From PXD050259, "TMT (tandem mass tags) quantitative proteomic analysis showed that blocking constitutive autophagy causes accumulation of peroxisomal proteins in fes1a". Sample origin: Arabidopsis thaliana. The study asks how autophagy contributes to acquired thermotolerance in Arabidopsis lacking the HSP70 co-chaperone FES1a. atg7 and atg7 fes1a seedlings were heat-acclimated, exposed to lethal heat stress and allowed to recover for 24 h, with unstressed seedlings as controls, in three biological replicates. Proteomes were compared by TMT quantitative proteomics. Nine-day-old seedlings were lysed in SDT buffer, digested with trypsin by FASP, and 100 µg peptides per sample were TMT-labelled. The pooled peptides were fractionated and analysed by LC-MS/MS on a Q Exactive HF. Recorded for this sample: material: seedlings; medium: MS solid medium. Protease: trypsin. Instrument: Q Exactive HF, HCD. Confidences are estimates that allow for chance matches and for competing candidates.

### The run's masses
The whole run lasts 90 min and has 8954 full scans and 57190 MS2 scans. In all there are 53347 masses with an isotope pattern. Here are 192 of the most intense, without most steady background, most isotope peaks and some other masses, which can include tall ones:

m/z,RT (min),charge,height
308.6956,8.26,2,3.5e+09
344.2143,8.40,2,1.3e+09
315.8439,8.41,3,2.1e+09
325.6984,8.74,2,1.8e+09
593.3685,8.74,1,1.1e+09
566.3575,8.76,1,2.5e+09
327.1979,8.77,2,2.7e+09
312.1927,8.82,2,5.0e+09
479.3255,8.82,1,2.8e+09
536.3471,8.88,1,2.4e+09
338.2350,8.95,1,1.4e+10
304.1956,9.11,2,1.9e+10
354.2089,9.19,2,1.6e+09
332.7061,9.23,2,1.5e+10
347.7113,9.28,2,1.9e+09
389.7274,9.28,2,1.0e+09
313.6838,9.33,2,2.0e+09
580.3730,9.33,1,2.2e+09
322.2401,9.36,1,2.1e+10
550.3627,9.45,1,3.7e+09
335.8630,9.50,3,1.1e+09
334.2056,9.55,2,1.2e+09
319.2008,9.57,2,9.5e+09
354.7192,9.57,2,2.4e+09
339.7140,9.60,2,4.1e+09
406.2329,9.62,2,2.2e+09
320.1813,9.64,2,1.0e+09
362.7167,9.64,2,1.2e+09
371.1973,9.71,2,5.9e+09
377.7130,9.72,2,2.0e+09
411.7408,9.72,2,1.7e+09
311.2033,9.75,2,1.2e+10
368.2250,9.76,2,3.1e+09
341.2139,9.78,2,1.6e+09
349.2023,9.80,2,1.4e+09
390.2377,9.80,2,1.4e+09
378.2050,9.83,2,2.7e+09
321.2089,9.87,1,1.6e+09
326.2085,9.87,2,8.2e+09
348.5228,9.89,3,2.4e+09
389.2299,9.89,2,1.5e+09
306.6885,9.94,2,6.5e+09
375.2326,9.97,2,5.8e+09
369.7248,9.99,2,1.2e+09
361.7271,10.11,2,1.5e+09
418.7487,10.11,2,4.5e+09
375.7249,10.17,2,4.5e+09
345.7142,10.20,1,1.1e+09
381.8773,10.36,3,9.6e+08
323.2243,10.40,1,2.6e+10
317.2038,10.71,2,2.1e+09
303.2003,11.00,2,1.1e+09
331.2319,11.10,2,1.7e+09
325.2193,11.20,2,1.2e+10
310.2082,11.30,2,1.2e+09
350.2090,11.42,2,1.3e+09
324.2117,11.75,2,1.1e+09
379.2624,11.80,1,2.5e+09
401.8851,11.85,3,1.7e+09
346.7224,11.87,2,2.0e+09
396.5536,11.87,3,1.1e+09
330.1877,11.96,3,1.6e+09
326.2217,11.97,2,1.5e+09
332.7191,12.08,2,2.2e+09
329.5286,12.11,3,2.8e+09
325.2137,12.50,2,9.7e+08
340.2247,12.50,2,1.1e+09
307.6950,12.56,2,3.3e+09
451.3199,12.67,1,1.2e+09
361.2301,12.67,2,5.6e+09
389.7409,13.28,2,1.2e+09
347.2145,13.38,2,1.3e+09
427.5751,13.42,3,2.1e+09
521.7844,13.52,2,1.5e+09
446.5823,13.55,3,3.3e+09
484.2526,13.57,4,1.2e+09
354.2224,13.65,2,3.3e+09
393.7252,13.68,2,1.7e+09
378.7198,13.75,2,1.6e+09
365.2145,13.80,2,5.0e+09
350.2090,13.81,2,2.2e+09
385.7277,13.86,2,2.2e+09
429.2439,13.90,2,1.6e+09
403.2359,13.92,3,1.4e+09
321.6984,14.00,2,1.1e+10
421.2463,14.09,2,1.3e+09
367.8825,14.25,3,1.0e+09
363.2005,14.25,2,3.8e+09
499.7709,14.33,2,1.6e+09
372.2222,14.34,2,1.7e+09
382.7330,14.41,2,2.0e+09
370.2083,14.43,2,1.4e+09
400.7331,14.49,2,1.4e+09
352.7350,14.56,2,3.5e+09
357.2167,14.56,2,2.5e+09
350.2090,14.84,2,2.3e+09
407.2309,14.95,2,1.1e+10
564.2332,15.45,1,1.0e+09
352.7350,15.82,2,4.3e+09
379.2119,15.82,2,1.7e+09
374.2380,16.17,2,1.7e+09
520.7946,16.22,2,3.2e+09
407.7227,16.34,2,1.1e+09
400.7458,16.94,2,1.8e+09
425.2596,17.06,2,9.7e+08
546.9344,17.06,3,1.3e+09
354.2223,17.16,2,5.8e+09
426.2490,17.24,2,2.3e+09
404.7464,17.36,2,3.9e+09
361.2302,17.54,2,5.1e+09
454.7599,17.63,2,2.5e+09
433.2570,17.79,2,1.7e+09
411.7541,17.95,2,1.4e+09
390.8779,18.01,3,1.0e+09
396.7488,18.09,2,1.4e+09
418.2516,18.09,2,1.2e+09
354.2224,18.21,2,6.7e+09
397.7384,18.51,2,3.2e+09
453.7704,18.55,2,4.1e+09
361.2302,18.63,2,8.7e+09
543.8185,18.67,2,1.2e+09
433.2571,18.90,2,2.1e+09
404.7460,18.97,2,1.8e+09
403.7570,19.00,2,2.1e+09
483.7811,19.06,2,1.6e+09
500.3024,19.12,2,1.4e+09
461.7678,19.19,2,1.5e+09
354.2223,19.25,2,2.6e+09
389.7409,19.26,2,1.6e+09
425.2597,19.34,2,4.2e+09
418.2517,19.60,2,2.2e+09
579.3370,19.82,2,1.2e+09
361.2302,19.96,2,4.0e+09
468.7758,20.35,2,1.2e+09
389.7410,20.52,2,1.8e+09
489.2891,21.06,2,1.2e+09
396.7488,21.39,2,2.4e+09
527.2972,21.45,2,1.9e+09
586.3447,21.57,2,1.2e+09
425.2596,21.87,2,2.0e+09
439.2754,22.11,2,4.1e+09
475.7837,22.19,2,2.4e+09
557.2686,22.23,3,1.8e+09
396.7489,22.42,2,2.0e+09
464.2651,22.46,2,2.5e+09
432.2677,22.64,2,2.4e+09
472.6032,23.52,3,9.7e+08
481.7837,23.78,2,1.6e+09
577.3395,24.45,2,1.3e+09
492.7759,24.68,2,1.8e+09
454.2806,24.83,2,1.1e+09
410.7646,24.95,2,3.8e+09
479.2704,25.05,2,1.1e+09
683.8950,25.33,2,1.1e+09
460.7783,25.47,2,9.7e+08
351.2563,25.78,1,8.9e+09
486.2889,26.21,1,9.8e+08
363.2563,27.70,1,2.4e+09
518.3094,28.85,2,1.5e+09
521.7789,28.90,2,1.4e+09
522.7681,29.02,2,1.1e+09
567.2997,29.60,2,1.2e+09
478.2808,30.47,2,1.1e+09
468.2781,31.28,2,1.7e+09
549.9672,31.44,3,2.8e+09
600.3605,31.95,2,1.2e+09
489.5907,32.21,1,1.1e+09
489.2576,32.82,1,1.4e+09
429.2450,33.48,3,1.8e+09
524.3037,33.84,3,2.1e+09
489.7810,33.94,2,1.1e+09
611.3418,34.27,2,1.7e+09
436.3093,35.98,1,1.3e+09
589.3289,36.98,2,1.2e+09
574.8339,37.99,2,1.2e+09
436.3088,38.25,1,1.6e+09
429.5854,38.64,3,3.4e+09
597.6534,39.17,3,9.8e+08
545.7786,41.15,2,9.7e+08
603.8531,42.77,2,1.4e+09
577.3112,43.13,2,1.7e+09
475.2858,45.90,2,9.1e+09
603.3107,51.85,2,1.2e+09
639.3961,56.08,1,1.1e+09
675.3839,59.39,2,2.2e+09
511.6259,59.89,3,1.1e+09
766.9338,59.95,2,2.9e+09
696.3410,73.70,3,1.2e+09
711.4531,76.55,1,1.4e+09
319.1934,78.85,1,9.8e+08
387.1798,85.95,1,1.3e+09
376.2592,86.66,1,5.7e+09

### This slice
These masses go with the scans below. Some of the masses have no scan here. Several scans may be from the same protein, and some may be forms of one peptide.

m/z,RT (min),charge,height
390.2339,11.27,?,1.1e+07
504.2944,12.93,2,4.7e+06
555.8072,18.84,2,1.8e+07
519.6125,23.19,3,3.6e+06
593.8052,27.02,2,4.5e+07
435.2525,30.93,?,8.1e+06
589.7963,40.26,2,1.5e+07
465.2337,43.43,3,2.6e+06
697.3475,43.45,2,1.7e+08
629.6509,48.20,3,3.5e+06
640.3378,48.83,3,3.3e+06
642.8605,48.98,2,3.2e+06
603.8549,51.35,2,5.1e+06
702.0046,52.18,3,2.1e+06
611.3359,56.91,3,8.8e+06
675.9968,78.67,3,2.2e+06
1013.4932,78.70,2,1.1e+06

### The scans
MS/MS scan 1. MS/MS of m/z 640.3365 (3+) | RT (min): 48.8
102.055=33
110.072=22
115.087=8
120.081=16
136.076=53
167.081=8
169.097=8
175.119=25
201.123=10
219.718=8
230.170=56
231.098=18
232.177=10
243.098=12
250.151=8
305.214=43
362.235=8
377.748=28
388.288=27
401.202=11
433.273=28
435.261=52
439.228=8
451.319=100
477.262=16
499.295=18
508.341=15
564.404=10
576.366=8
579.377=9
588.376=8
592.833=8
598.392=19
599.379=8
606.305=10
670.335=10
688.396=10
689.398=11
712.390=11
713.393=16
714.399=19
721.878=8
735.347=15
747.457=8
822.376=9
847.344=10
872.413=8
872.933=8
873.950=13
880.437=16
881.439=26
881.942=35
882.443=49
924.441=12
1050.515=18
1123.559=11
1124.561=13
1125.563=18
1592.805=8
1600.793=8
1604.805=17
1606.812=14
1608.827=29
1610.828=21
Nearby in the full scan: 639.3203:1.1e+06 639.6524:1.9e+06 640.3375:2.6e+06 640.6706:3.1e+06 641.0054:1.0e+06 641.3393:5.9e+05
Putative peptide: (tmtpro)-GDEESLDDRFK(tmtpro)
Estimated probability: 99%
Protein: GTP binding protein-like (HFLX, Q9FJM0)
Fragment matches: 102.055 -> Imm-E | 120.081 -> Imm-F | 305.214 -> intact tag | 362.235 -> b1 | 377.748 -> y3++ | 435.261 -> y4++ | 451.319 -> y1 | 477.262 -> b2 | 592.833 -> y7++ | 598.392 -> y2 | 606.305 -> b3 | 721.878 -> y9++ | 735.347 -> b4 | 822.376 -> b5

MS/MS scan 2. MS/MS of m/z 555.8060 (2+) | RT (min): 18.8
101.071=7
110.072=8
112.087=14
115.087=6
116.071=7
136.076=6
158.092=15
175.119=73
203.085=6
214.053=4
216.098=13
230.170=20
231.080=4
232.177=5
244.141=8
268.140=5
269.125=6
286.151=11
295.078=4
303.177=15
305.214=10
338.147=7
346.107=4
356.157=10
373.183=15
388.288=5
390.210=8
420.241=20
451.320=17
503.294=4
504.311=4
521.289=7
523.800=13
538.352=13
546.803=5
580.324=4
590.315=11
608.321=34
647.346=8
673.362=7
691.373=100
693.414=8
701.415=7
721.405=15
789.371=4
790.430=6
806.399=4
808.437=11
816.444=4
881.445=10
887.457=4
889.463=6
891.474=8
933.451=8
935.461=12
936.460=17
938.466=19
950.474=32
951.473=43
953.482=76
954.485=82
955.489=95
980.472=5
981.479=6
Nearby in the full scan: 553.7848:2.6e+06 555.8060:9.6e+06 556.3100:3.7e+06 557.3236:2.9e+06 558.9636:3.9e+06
Putative peptide: (tmtpro)-DTSISQR
Estimated probability: 90%
Protein: GTP binding protein-like (HFLX, Q9FJM0)
Fragment matches: 101.071 -> Imm-Q | 112.087 -> Imm-R-NH3 | 158.092 -> y1-NH3 | 175.119 -> y1 | 286.151 -> y2-NH3 | 303.177 -> y2 | 305.214 -> intact tag | 373.183 -> y3-NH3 | 390.210 -> y3 | 420.241 -> b1 | 503.294 -> y4 | 521.289 -> b2 | 546.803 -> prec-H2O++ | 580.324 -> a3 | 608.321 -> b3 | 673.362 -> y6-H2O | 691.373 -> y6 | 693.414 -> a4 | 721.405 -> b4 | 790.430 -> b5-H2O | 808.437 -> b5

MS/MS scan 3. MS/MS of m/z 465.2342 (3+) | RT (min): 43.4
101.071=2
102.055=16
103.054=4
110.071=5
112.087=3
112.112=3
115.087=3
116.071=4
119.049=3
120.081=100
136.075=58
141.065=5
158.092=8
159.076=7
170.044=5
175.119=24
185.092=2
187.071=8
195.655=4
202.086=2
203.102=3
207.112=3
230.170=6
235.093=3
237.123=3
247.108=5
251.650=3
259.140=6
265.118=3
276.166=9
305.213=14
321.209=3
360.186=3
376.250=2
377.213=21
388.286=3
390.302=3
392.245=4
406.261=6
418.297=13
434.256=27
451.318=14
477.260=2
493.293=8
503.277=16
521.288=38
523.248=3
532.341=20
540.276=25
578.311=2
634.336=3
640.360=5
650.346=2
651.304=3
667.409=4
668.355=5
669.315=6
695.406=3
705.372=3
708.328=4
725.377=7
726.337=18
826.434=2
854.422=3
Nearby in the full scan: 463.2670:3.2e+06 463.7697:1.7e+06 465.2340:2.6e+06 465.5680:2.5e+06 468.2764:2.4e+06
Putative peptide: (tmtpro)-ESFGEYTTR
Estimated probability: 99%
Protein: Assimilatory sulfite reductase (ferredoxin), chloroplastic (SIR, Q9LZ66)
Fragment matches: 102.055 -> Imm-E | 112.087 -> Imm-R-NH3 | 120.081 -> Imm-F | 136.075 -> Imm-Y | 158.092 -> y1-NH3 | 159.076 -> int GE-CO | 175.119 -> y1 | 185.092 -> int TT-H2O | 187.071 -> int GE | 203.102 -> int TT | 237.123 -> int YT-CO | 247.108 -> int YT-H2O | 259.140 -> y2-NH3 | 265.118 -> int YT | 276.166 -> y2 | 305.213 -> intact tag | 360.186 -> y3-NH3 | 377.213 -> y3 | 406.261 -> a1 | 434.256 -> b1 | 493.293 -> a2 | 503.277 -> b2-H2O | 521.288 -> b2 | 523.248 -> y4-NH3 | 540.276 -> y4 | 640.360 -> a3 | 650.346 -> b3-H2O | 651.304 -> y5-H2O | 668.355 -> b3 | 669.315 -> y5 | 708.328 -> y6-H2O | 725.377 -> b4 | 726.337 -> y6 | 854.422 -> b5

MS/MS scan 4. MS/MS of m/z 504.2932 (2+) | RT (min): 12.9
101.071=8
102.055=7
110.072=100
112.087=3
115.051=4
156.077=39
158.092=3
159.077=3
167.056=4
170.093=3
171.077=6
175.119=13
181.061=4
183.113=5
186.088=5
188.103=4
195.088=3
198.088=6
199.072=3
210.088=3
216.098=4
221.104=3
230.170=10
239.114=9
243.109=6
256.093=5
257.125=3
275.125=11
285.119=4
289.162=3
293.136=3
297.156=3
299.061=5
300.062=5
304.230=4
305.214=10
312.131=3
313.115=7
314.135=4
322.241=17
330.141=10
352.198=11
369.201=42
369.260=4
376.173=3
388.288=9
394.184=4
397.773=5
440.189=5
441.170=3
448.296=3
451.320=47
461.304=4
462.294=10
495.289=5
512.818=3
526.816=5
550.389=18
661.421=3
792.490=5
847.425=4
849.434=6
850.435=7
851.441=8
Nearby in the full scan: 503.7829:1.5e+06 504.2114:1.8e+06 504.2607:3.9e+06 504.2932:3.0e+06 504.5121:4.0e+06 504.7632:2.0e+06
Putative peptide: QSGGQVK(tmtpro)
Estimated probability: 95%
Protein: GTP binding protein-like (HFLX, Q9FJM0)
Fragment matches: 101.071 -> a1 | 188.103 -> a2 | 198.088 -> b2-H2O | 199.072 -> b2-NH3 | 216.098 -> b2 | 243.109 -> int GGQ | 256.093 -> b3-NH3 | 305.214 -> intact tag | 312.131 -> b4-H2O | 313.115 -> b4-NH3 | 330.141 -> b4 | 440.189 -> b5-H2O | 441.170 -> b5-NH3 | 451.320 -> y1 | 495.289 -> prec-H2O++ | 550.389 -> y2 | 661.421 -> y3-NH3 | 792.490 -> y5

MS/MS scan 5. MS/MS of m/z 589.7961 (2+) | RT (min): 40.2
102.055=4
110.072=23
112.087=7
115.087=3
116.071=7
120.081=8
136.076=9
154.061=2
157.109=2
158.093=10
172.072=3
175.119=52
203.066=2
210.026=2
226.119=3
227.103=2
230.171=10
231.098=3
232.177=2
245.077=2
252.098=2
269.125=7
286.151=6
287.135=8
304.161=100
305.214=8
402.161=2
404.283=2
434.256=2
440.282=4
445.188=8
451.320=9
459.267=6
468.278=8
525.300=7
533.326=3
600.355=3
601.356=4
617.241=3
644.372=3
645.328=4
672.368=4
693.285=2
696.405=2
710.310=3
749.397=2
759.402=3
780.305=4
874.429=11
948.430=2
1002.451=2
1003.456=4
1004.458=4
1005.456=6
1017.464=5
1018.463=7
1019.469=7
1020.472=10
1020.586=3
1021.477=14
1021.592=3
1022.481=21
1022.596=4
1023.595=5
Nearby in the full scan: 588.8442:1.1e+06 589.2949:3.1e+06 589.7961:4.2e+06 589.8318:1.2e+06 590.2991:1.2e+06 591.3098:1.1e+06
Putative peptide: (tmtpro)-YGFSDER as its M+1 isotope
Estimated probability: 99%
Protein: Serine/threonine-protein phosphatase BSL2 (BSL2, Q9SJF0) (or a close relative)
Fragment matches: 102.055 -> Imm-E | 112.087 -> Imm-R-NH3 | 120.081 -> Imm-F | 136.076 -> Imm-Y | 157.109 -> y1-H2O | 158.093 -> y1-NH3 | 175.119 -> y1 | 203.066 -> int SD | 245.077 -> int DE | 286.151 -> y2-H2O | 287.135 -> y2-NH3 | 304.161 -> y2 | 305.214 -> intact tag | 402.161 -> y3-NH3 | 440.282 -> a1 | 468.278 -> b1 | 525.300 -> b2 | 644.372 -> a3 | 672.368 -> b3 | 693.285 -> y6-NH3 | 710.310 -> y6 | 759.402 -> b4 | 874.429 -> b5

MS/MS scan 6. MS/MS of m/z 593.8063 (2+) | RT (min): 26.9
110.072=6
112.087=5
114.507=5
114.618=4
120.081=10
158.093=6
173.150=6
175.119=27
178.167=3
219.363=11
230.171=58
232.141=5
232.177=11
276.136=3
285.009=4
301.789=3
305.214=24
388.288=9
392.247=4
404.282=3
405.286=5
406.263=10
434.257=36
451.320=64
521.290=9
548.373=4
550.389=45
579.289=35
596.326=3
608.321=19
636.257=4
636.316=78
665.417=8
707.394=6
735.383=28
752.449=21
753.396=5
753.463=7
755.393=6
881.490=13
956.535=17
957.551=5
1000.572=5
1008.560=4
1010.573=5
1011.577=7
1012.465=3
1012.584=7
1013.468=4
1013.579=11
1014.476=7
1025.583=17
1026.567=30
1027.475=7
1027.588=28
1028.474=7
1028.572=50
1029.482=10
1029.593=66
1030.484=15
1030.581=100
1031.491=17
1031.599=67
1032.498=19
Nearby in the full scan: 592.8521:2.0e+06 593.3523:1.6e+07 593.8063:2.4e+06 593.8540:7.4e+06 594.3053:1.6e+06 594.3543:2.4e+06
Putative peptide: (tmtpro)-STDFQER
Estimated probability: 90%
Protein: NAD(P)H-quinone oxidoreductase subunit J, chloroplastic (ndhJ, P56754)
Fragment matches: 112.087 -> Imm-R-NH3 | 120.081 -> Imm-F | 158.093 -> y1-NH3 | 175.119 -> y1 | 305.214 -> intact tag | 392.247 -> b1 | 579.289 -> y4 | 608.321 -> b3 | 755.393 -> b4

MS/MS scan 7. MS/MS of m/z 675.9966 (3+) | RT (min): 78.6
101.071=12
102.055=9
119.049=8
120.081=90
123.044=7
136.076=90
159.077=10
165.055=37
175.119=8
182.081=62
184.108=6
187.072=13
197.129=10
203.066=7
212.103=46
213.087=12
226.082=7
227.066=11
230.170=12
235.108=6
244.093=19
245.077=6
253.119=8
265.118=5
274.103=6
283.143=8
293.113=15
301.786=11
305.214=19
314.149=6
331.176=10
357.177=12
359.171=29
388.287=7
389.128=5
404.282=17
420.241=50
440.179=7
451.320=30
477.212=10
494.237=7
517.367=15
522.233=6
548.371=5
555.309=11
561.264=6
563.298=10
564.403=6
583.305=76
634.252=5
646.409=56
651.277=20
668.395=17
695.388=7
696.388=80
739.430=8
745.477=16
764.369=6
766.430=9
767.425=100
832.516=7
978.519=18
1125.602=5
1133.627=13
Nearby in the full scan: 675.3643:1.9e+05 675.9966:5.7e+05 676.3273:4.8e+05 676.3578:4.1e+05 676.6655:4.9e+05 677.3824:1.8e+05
Putative peptide: (tmtpro)-DYIAPNFYEIQDAY
Estimated probability: 99%
Protein: NAD(P)H-quinone oxidoreductase subunit J, chloroplastic (ndhJ, P56754)
Fragment matches: 101.071 -> Imm-Q | 102.055 -> Imm-E | 120.081 -> Imm-F | 136.076 -> Imm-Y | 159.077 -> int DA-CO | 182.081 -> y1 | 184.108 -> int PN-CO | 187.072 -> int DA | 212.103 -> int PN | 235.108 -> y2-H2O | 244.093 -> int QD | 253.119 -> y2 | 265.118 -> int YE-CO | 283.143 -> int APN | 293.113 -> int YE | 305.214 -> intact tag | 357.177 -> int IQD | 359.171 -> int PNF | 420.241 -> b1 | 440.179 -> int FYE | 522.233 -> int PNFY | 555.309 -> a2 | 583.305 -> b2 | 651.277 -> int PNFYE | 668.395 -> a3 | 696.388 -> b3 | 739.430 -> a4 | 767.425 -> b4 | 978.519 -> b6

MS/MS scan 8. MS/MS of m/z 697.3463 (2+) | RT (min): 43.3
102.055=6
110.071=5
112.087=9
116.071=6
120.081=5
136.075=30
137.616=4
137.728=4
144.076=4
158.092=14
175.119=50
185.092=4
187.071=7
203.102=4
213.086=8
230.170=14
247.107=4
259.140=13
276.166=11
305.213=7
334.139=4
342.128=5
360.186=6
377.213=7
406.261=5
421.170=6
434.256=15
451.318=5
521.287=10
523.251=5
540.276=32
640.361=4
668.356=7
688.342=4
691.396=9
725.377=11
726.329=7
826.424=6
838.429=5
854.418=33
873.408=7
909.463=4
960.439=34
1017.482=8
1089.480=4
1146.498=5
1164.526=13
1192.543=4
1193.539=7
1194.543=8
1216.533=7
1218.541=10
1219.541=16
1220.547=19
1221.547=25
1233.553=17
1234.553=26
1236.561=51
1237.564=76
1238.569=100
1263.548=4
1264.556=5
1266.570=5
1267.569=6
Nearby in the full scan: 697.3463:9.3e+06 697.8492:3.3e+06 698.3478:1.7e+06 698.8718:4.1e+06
The same neutral mass as scan 3, in a different charge state and at about the same time. Recurring here: scan 3's b2, b3, b4, b5, y1, y2, y3 and y4.
Putative peptide: (tmtpro)-ESFGEYTTR
Estimated probability: 90%
Protein: Assimilatory sulfite reductase (ferredoxin), chloroplastic (SIR, Q9LZ66)
Fragment matches: 102.055 -> Imm-E | 112.087 -> Imm-R-NH3 | 120.081 -> Imm-F | 136.075 -> Imm-Y | 158.092 -> y1-NH3 | 175.119 -> y1 | 259.140 -> y2-NH3 | 276.166 -> y2 | 305.213 -> intact tag | 334.139 -> int FGE | 360.186 -> y3-NH3 | 377.213 -> y3 | 406.261 -> a1 | 421.170 -> int SFGE | 434.256 -> b1 | 521.287 -> b2 | 523.251 -> y4-NH3 | 540.276 -> y4 | 640.361 -> a3 | 668.356 -> b3 | 688.342 -> prec-H2O++ | 725.377 -> b4 | 826.424 -> a5 | 854.418 -> b5 | 873.408 -> y7 | 960.439 -> y8 | 1017.482 -> b6

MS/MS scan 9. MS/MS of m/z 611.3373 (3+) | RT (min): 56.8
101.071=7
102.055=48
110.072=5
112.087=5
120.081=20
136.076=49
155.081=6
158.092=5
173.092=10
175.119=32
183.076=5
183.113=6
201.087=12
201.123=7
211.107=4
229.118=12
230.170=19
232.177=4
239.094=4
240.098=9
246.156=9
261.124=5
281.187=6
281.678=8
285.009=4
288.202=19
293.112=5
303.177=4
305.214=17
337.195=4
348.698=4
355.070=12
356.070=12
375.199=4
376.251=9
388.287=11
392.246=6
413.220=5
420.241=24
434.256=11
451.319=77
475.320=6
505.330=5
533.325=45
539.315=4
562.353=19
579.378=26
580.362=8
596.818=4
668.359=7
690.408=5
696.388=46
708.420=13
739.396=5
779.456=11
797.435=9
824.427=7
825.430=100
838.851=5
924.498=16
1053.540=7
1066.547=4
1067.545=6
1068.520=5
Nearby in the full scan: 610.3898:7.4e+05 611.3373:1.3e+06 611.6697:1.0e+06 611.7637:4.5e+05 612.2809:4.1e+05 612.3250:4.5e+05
Putative peptide: (tmtpro)-DIYEVEAEQK(tmtpro)
Estimated probability: 99%
Protein: Small acidic-like protein (At3g02220, Q9SRT8)
Fragment matches: 101.071 -> Imm-Q | 102.055 -> Imm-E | 136.076 -> Imm-Y | 173.092 -> int EA-CO | 183.076 -> int EA-H2O | 201.087 -> int EA | 201.123 -> int EV-CO | 211.107 -> int EV-H2O | 229.118 -> int EV | 281.678 -> y2-NH3++ | 293.112 -> int YE | 305.214 -> intact tag | 392.246 -> a1 | 420.241 -> b1 | 451.319 -> y1 | 505.330 -> a2 | 533.325 -> b2 | 562.353 -> y2-NH3 | 579.378 -> y2 | 690.408 -> y3-H2O | 696.388 -> b3 | 708.420 -> y3 | 779.456 -> y4 | 797.435 -> a4 | 825.430 -> b4 | 924.498 -> b5 | 1053.540 -> b6

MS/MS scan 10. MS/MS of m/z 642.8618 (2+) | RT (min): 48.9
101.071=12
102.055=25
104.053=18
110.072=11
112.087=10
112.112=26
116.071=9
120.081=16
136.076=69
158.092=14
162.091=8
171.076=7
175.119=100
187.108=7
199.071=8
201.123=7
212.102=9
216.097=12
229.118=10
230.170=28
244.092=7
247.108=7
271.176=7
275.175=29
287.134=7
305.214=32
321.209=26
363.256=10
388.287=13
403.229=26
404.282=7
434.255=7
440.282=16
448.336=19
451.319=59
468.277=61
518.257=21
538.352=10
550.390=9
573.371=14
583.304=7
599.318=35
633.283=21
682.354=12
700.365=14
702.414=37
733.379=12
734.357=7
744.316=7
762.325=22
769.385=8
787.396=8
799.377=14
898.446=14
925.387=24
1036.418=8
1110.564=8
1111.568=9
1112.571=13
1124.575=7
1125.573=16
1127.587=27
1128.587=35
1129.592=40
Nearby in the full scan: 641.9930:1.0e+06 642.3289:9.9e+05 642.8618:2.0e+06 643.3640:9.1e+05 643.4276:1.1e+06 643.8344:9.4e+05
Putative peptide: (tmtpro)-YDESVVIR
Estimated probability: 99%
Protein: Assimilatory sulfite reductase (ferredoxin), chloroplastic (SIR, Q9LZ66)
Fragment matches: 102.055 -> Imm-E | 112.087 -> Imm-R-NH3 | 136.076 -> Imm-Y | 158.092 -> y1-NH3 | 175.119 -> y1 | 271.176 -> y2-NH3 | 305.214 -> intact tag | 440.282 -> a1 | 468.277 -> b1 | 573.371 -> y5 | 583.304 -> b2 | 702.414 -> y6 | 799.377 -> b4 | 898.446 -> b5

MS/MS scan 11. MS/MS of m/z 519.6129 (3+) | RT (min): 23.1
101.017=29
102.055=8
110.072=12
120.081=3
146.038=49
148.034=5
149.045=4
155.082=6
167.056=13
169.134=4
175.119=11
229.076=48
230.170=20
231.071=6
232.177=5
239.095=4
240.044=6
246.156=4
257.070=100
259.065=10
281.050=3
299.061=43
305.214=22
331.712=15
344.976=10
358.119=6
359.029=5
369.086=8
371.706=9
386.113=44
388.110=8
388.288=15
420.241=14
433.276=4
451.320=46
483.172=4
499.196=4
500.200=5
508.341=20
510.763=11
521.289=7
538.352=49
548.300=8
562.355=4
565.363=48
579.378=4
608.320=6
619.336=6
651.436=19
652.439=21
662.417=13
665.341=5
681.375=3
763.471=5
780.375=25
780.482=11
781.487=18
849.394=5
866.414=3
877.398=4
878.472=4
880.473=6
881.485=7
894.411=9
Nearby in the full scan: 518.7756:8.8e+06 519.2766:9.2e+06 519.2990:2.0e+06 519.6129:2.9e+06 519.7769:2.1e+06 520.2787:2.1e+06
Putative peptide: (tmtpro)-DTSGDNPGGK(tmtpro) as its M+1 isotope
Estimated probability: 99%
Protein: Probable acyl-activating enzyme 17, peroxisomal (AAE17, F4KBF3)
Fragment matches: 305.214 -> intact tag | 331.712 -> y4++ | 420.241 -> b1 | 451.320 -> y1 | 508.341 -> y2 | 521.289 -> b2 | 565.363 -> y3 | 608.320 -> b3 | 662.417 -> y4 | 665.341 -> b4 | 780.375 -> b5 | 866.414 -> a6 | 894.411 -> b6

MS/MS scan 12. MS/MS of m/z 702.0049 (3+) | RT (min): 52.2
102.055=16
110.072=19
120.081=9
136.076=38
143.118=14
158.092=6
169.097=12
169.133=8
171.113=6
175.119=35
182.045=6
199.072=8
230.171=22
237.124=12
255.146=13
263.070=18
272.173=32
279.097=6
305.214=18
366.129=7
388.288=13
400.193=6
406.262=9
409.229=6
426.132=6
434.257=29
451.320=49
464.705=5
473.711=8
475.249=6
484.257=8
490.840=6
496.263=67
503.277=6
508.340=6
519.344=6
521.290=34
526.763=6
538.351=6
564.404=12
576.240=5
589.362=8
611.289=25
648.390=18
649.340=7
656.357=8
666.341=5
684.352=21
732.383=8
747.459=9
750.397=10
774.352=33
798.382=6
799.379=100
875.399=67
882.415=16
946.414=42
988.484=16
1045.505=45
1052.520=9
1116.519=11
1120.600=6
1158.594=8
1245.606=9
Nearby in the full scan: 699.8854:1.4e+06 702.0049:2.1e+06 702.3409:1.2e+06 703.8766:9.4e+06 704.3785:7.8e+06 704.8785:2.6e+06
Putative peptide: (tmtpro)-ESYDM(ox)LGITYDSHPR
Estimated probability: 99%
Protein: NAD(P)H-quinone oxidoreductase subunit J, chloroplastic (ndhJ, P56754)
Fragment matches: 102.055 -> Imm-E | 110.072 -> Imm-H | 136.076 -> Imm-Y | 143.118 -> int LG-CO | 158.092 -> y1-NH3 | 171.113 -> int LG | 175.119 -> y1 | 255.146 -> y2-NH3 | 263.070 -> int DM(ox) | 272.173 -> y2 | 279.097 -> int YD | 305.214 -> intact tag | 366.129 -> int SYD | 406.262 -> a1 | 409.229 -> y3 | 426.132 -> int YDM(ox) | 434.257 -> b1 | 496.263 -> y4 | 503.277 -> b2-H2O | 521.290 -> b2 | 611.289 -> y5 | 656.357 -> a3 | 666.341 -> b3-H2O | 684.352 -> b3 | 774.352 -> y6 | 799.379 -> b4 | 875.399 -> y7 | 882.415 -> b5-CH4SO | 946.414 -> b5 | 988.484 -> y8 | 1045.505 -> y9 | 1052.520 -> b7-CH4SO | 1116.519 -> b7 | 1158.594 -> y10

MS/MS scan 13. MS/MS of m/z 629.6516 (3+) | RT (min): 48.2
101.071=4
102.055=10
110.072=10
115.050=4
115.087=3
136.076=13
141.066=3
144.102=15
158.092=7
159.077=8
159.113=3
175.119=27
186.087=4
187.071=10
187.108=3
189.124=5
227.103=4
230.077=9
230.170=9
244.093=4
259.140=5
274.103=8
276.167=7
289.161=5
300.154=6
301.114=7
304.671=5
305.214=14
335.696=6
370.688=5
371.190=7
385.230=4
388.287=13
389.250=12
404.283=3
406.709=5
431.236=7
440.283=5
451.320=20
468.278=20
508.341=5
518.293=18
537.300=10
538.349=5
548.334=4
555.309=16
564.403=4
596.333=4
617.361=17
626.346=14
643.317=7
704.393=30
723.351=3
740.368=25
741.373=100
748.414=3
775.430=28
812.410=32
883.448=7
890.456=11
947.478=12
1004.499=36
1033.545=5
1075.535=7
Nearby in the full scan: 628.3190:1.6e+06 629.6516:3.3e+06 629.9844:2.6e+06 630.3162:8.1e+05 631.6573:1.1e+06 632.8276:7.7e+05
Putative peptide: (tmtpro)-YSADAAGGDASVELTR
Estimated probability: 99%
Protein: Serine/threonine-protein phosphatase BSL2 (BSL2, Q9SJF0) (or a close relative)
Fragment matches: 102.055 -> Imm-E | 115.050 -> int GG | 136.076 -> Imm-Y | 141.066 -> int SA-H2O | 158.092 -> y1-NH3 | 159.077 -> int SA | 159.113 -> int SV-CO | 175.119 -> y1 | 186.087 -> int AGG | 187.071 -> int AD | 187.108 -> int SV | 230.077 -> int GGD | 244.093 -> int GDA | 259.140 -> y2-NH3 | 274.103 -> int SAD | 276.167 -> y2 | 301.114 -> int AGGD | 305.214 -> intact tag | 389.250 -> y3 | 440.283 -> a1 | 468.278 -> b1 | 518.293 -> y4 | 537.300 -> b2-H2O | 555.309 -> b2 | 617.361 -> y5 | 626.346 -> b3 | 704.393 -> y6 | 741.373 -> b4 | 775.430 -> y7 | 812.410 -> b5 | 883.448 -> b6 | 890.456 -> y8 | 947.478 -> y9 | 1004.499 -> y10 | 1075.535 -> y11

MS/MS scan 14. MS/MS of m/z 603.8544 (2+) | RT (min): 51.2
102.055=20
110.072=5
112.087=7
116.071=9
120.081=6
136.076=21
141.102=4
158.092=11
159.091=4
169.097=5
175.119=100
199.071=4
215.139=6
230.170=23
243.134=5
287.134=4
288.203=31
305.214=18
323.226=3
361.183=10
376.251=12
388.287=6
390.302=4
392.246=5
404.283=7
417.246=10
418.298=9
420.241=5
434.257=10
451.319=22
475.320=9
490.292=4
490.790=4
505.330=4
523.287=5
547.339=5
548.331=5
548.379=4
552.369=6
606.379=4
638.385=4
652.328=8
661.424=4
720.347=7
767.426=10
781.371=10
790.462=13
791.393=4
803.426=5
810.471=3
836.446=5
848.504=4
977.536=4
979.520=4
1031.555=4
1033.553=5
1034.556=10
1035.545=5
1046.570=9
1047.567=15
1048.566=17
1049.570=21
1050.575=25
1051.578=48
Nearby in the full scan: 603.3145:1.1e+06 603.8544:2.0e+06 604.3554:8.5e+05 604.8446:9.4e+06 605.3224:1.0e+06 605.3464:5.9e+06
Putative peptide: (tmtpro)-VGSIEIER
Estimated probability: 40%
Protein: Probable acyl-activating enzyme 17, peroxisomal (AAE17, F4KBF3), if the peptide is right
Fragment matches: 102.055 -> Imm-E | 112.087 -> Imm-R-NH3 | 158.092 -> y1-NH3 | 175.119 -> y1 | 287.134 -> y2-NH3 | 305.214 -> intact tag | 404.283 -> b1 | 417.246 -> y3 | 548.331 -> b3 | 661.424 -> b4 | 790.462 -> b5 | 803.426 -> y7
Likely co-fragmented peptide: (tmtpro)-LSTLEADR, charge 2, m/z 604.84; its peaks: 361.183 -> y3 | 505.330 -> b2 | 606.379 -> b3 | 791.393 -> y7 | 848.504 -> b5

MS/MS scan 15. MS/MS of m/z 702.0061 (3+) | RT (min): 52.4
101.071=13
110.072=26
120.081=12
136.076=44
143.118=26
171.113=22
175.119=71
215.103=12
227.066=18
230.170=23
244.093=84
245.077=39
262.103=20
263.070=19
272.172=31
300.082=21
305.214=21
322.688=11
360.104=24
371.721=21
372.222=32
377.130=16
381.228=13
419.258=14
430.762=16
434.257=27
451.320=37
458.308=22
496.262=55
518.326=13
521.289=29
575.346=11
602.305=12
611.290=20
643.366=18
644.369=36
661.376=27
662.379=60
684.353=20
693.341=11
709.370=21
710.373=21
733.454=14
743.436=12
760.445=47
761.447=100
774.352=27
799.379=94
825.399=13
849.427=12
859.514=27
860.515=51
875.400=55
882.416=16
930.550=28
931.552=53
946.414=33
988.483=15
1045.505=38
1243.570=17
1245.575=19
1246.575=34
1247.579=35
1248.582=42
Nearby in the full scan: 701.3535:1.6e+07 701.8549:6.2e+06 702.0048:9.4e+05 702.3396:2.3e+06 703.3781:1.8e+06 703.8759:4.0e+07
The same precursor as scan 12 and at about the same time. Shared peaks include that scan's y1, y2, y4, y5, y6, y7, y8 and y9.
Putative peptide: (tmtpro)-ESYDM(ox)LGITYDSHPR
Estimated probability: 99%
Protein: NAD(P)H-quinone oxidoreductase subunit J, chloroplastic (ndhJ, P56754)
Fragment matches: 110.072 -> Imm-H | 136.076 -> Imm-Y | 175.119 -> y1 | 272.172 -> y2 | 305.214 -> intact tag | 434.257 -> b1 | 496.262 -> y4 | 521.289 -> b2 | 611.290 -> y5 | 684.353 -> b3 | 774.352 -> y6 | 799.379 -> b4 | 875.400 -> y7 | 882.416 -> b5-CH4SO | 946.414 -> b5 | 988.483 -> y8 | 1045.505 -> y9

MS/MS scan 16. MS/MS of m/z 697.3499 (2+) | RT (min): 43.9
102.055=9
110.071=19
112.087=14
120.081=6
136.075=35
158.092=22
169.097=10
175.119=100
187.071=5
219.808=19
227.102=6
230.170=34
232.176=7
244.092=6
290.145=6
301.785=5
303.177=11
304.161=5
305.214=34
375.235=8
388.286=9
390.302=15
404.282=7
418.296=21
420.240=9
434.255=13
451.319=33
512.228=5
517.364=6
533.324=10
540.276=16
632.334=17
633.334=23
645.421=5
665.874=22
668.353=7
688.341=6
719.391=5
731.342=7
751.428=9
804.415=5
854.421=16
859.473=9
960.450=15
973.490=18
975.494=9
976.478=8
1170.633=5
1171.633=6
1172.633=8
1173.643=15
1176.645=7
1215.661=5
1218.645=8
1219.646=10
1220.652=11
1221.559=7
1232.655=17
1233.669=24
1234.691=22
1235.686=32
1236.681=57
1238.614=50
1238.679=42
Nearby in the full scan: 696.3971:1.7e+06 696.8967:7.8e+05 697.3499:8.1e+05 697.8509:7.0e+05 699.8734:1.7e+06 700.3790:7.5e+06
The same neutral mass as scan 3, in a different charge state. The peaks in common include scan 3's b1, b3, b5, y1 and y4.
Putative peptide: (tmtpro)-ESFGEYTTR
Estimated probability: 95%
Protein: Assimilatory sulfite reductase (ferredoxin), chloroplastic (SIR, Q9LZ66)
Fragment matches: 102.055 -> Imm-E | 112.087 -> Imm-R-NH3 | 120.081 -> Imm-F | 136.075 -> Imm-Y | 158.092 -> y1-NH3 | 175.119 -> y1 | 305.214 -> intact tag | 434.255 -> b1 | 540.276 -> y4 | 668.353 -> b3 | 688.341 -> prec-H2O++ | 854.421 -> b5 | 960.450 -> y8

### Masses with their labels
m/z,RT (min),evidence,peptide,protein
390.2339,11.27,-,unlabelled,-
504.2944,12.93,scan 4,QSGGQVK(tmtpro),HFLX
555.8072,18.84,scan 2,(tmtpro)-DTSISQR,HFLX
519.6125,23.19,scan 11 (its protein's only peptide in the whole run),(tmtpro)-DTSGDNPGGK(tmtpro) as its M+1 isotope,AAE17 (rests on one peptide)
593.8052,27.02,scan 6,(tmtpro)-STDFQER,ndhJ
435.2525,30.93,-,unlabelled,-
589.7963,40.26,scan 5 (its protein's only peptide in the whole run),(tmtpro)-YGFSDER as its M+1 isotope,BSL2 (or a close relative) (rests on one peptide)
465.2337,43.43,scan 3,(tmtpro)-ESFGEYTTR,SIR
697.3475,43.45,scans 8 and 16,(tmtpro)-ESFGEYTTR,SIR
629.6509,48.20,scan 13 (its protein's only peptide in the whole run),(tmtpro)-YSADAAGGDASVELTR,BSL2 (or a close relative) (rests on one peptide)
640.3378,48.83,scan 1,(tmtpro)-GDEESLDDRFK(tmtpro),HFLX
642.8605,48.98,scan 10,(tmtpro)-YDESVVIR,SIR
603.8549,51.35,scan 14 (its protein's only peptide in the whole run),(tmtpro)-VGSIEIER (only a guess),"AAE17, if the peptide is right (rests on one peptide)"
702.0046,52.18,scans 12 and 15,(tmtpro)-ESYDM(ox)LGITYDSHPR,ndhJ
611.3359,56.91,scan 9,(tmtpro)-DIYEVEAEQK(tmtpro),Small acidic-like protein (Q9SRT8)
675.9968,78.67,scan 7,(tmtpro)-DYIAPNFYEIQDAY,ndhJ
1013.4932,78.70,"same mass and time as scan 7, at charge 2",(tmtpro)-DYIAPNFYEIQDAY,ndhJ

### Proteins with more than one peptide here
- Scans 1, 2 and 4: 3 peptides of GTP binding protein-like (HFLX, Q9FJM0). These scans cover residues 95-105, 259-265 and 533-539 of its 540 residues.
- Scans 3, 8, 10 and 16: 2 peptides of Assimilatory sulfite reductase (ferredoxin), chloroplastic (SIR, Q9LZ66). These scans cover residues 538-545 and 616-624 of its 642 residues.
- Scans 5 and 13: 2 peptides of Serine/threonine-protein phosphatase BSL2 (BSL2, Q9SJF0). These scans cover residues 403-418 and 481-487 of its 1018 residues. Each could also come from a close relative.
- Scans 6, 7, 12 and 15: 3 peptides of NAD(P)H-quinone oxidoreductase subunit J, chloroplastic (ndhJ, P56754). These scans cover residues 106-127 and 145-158 of its 158 residues.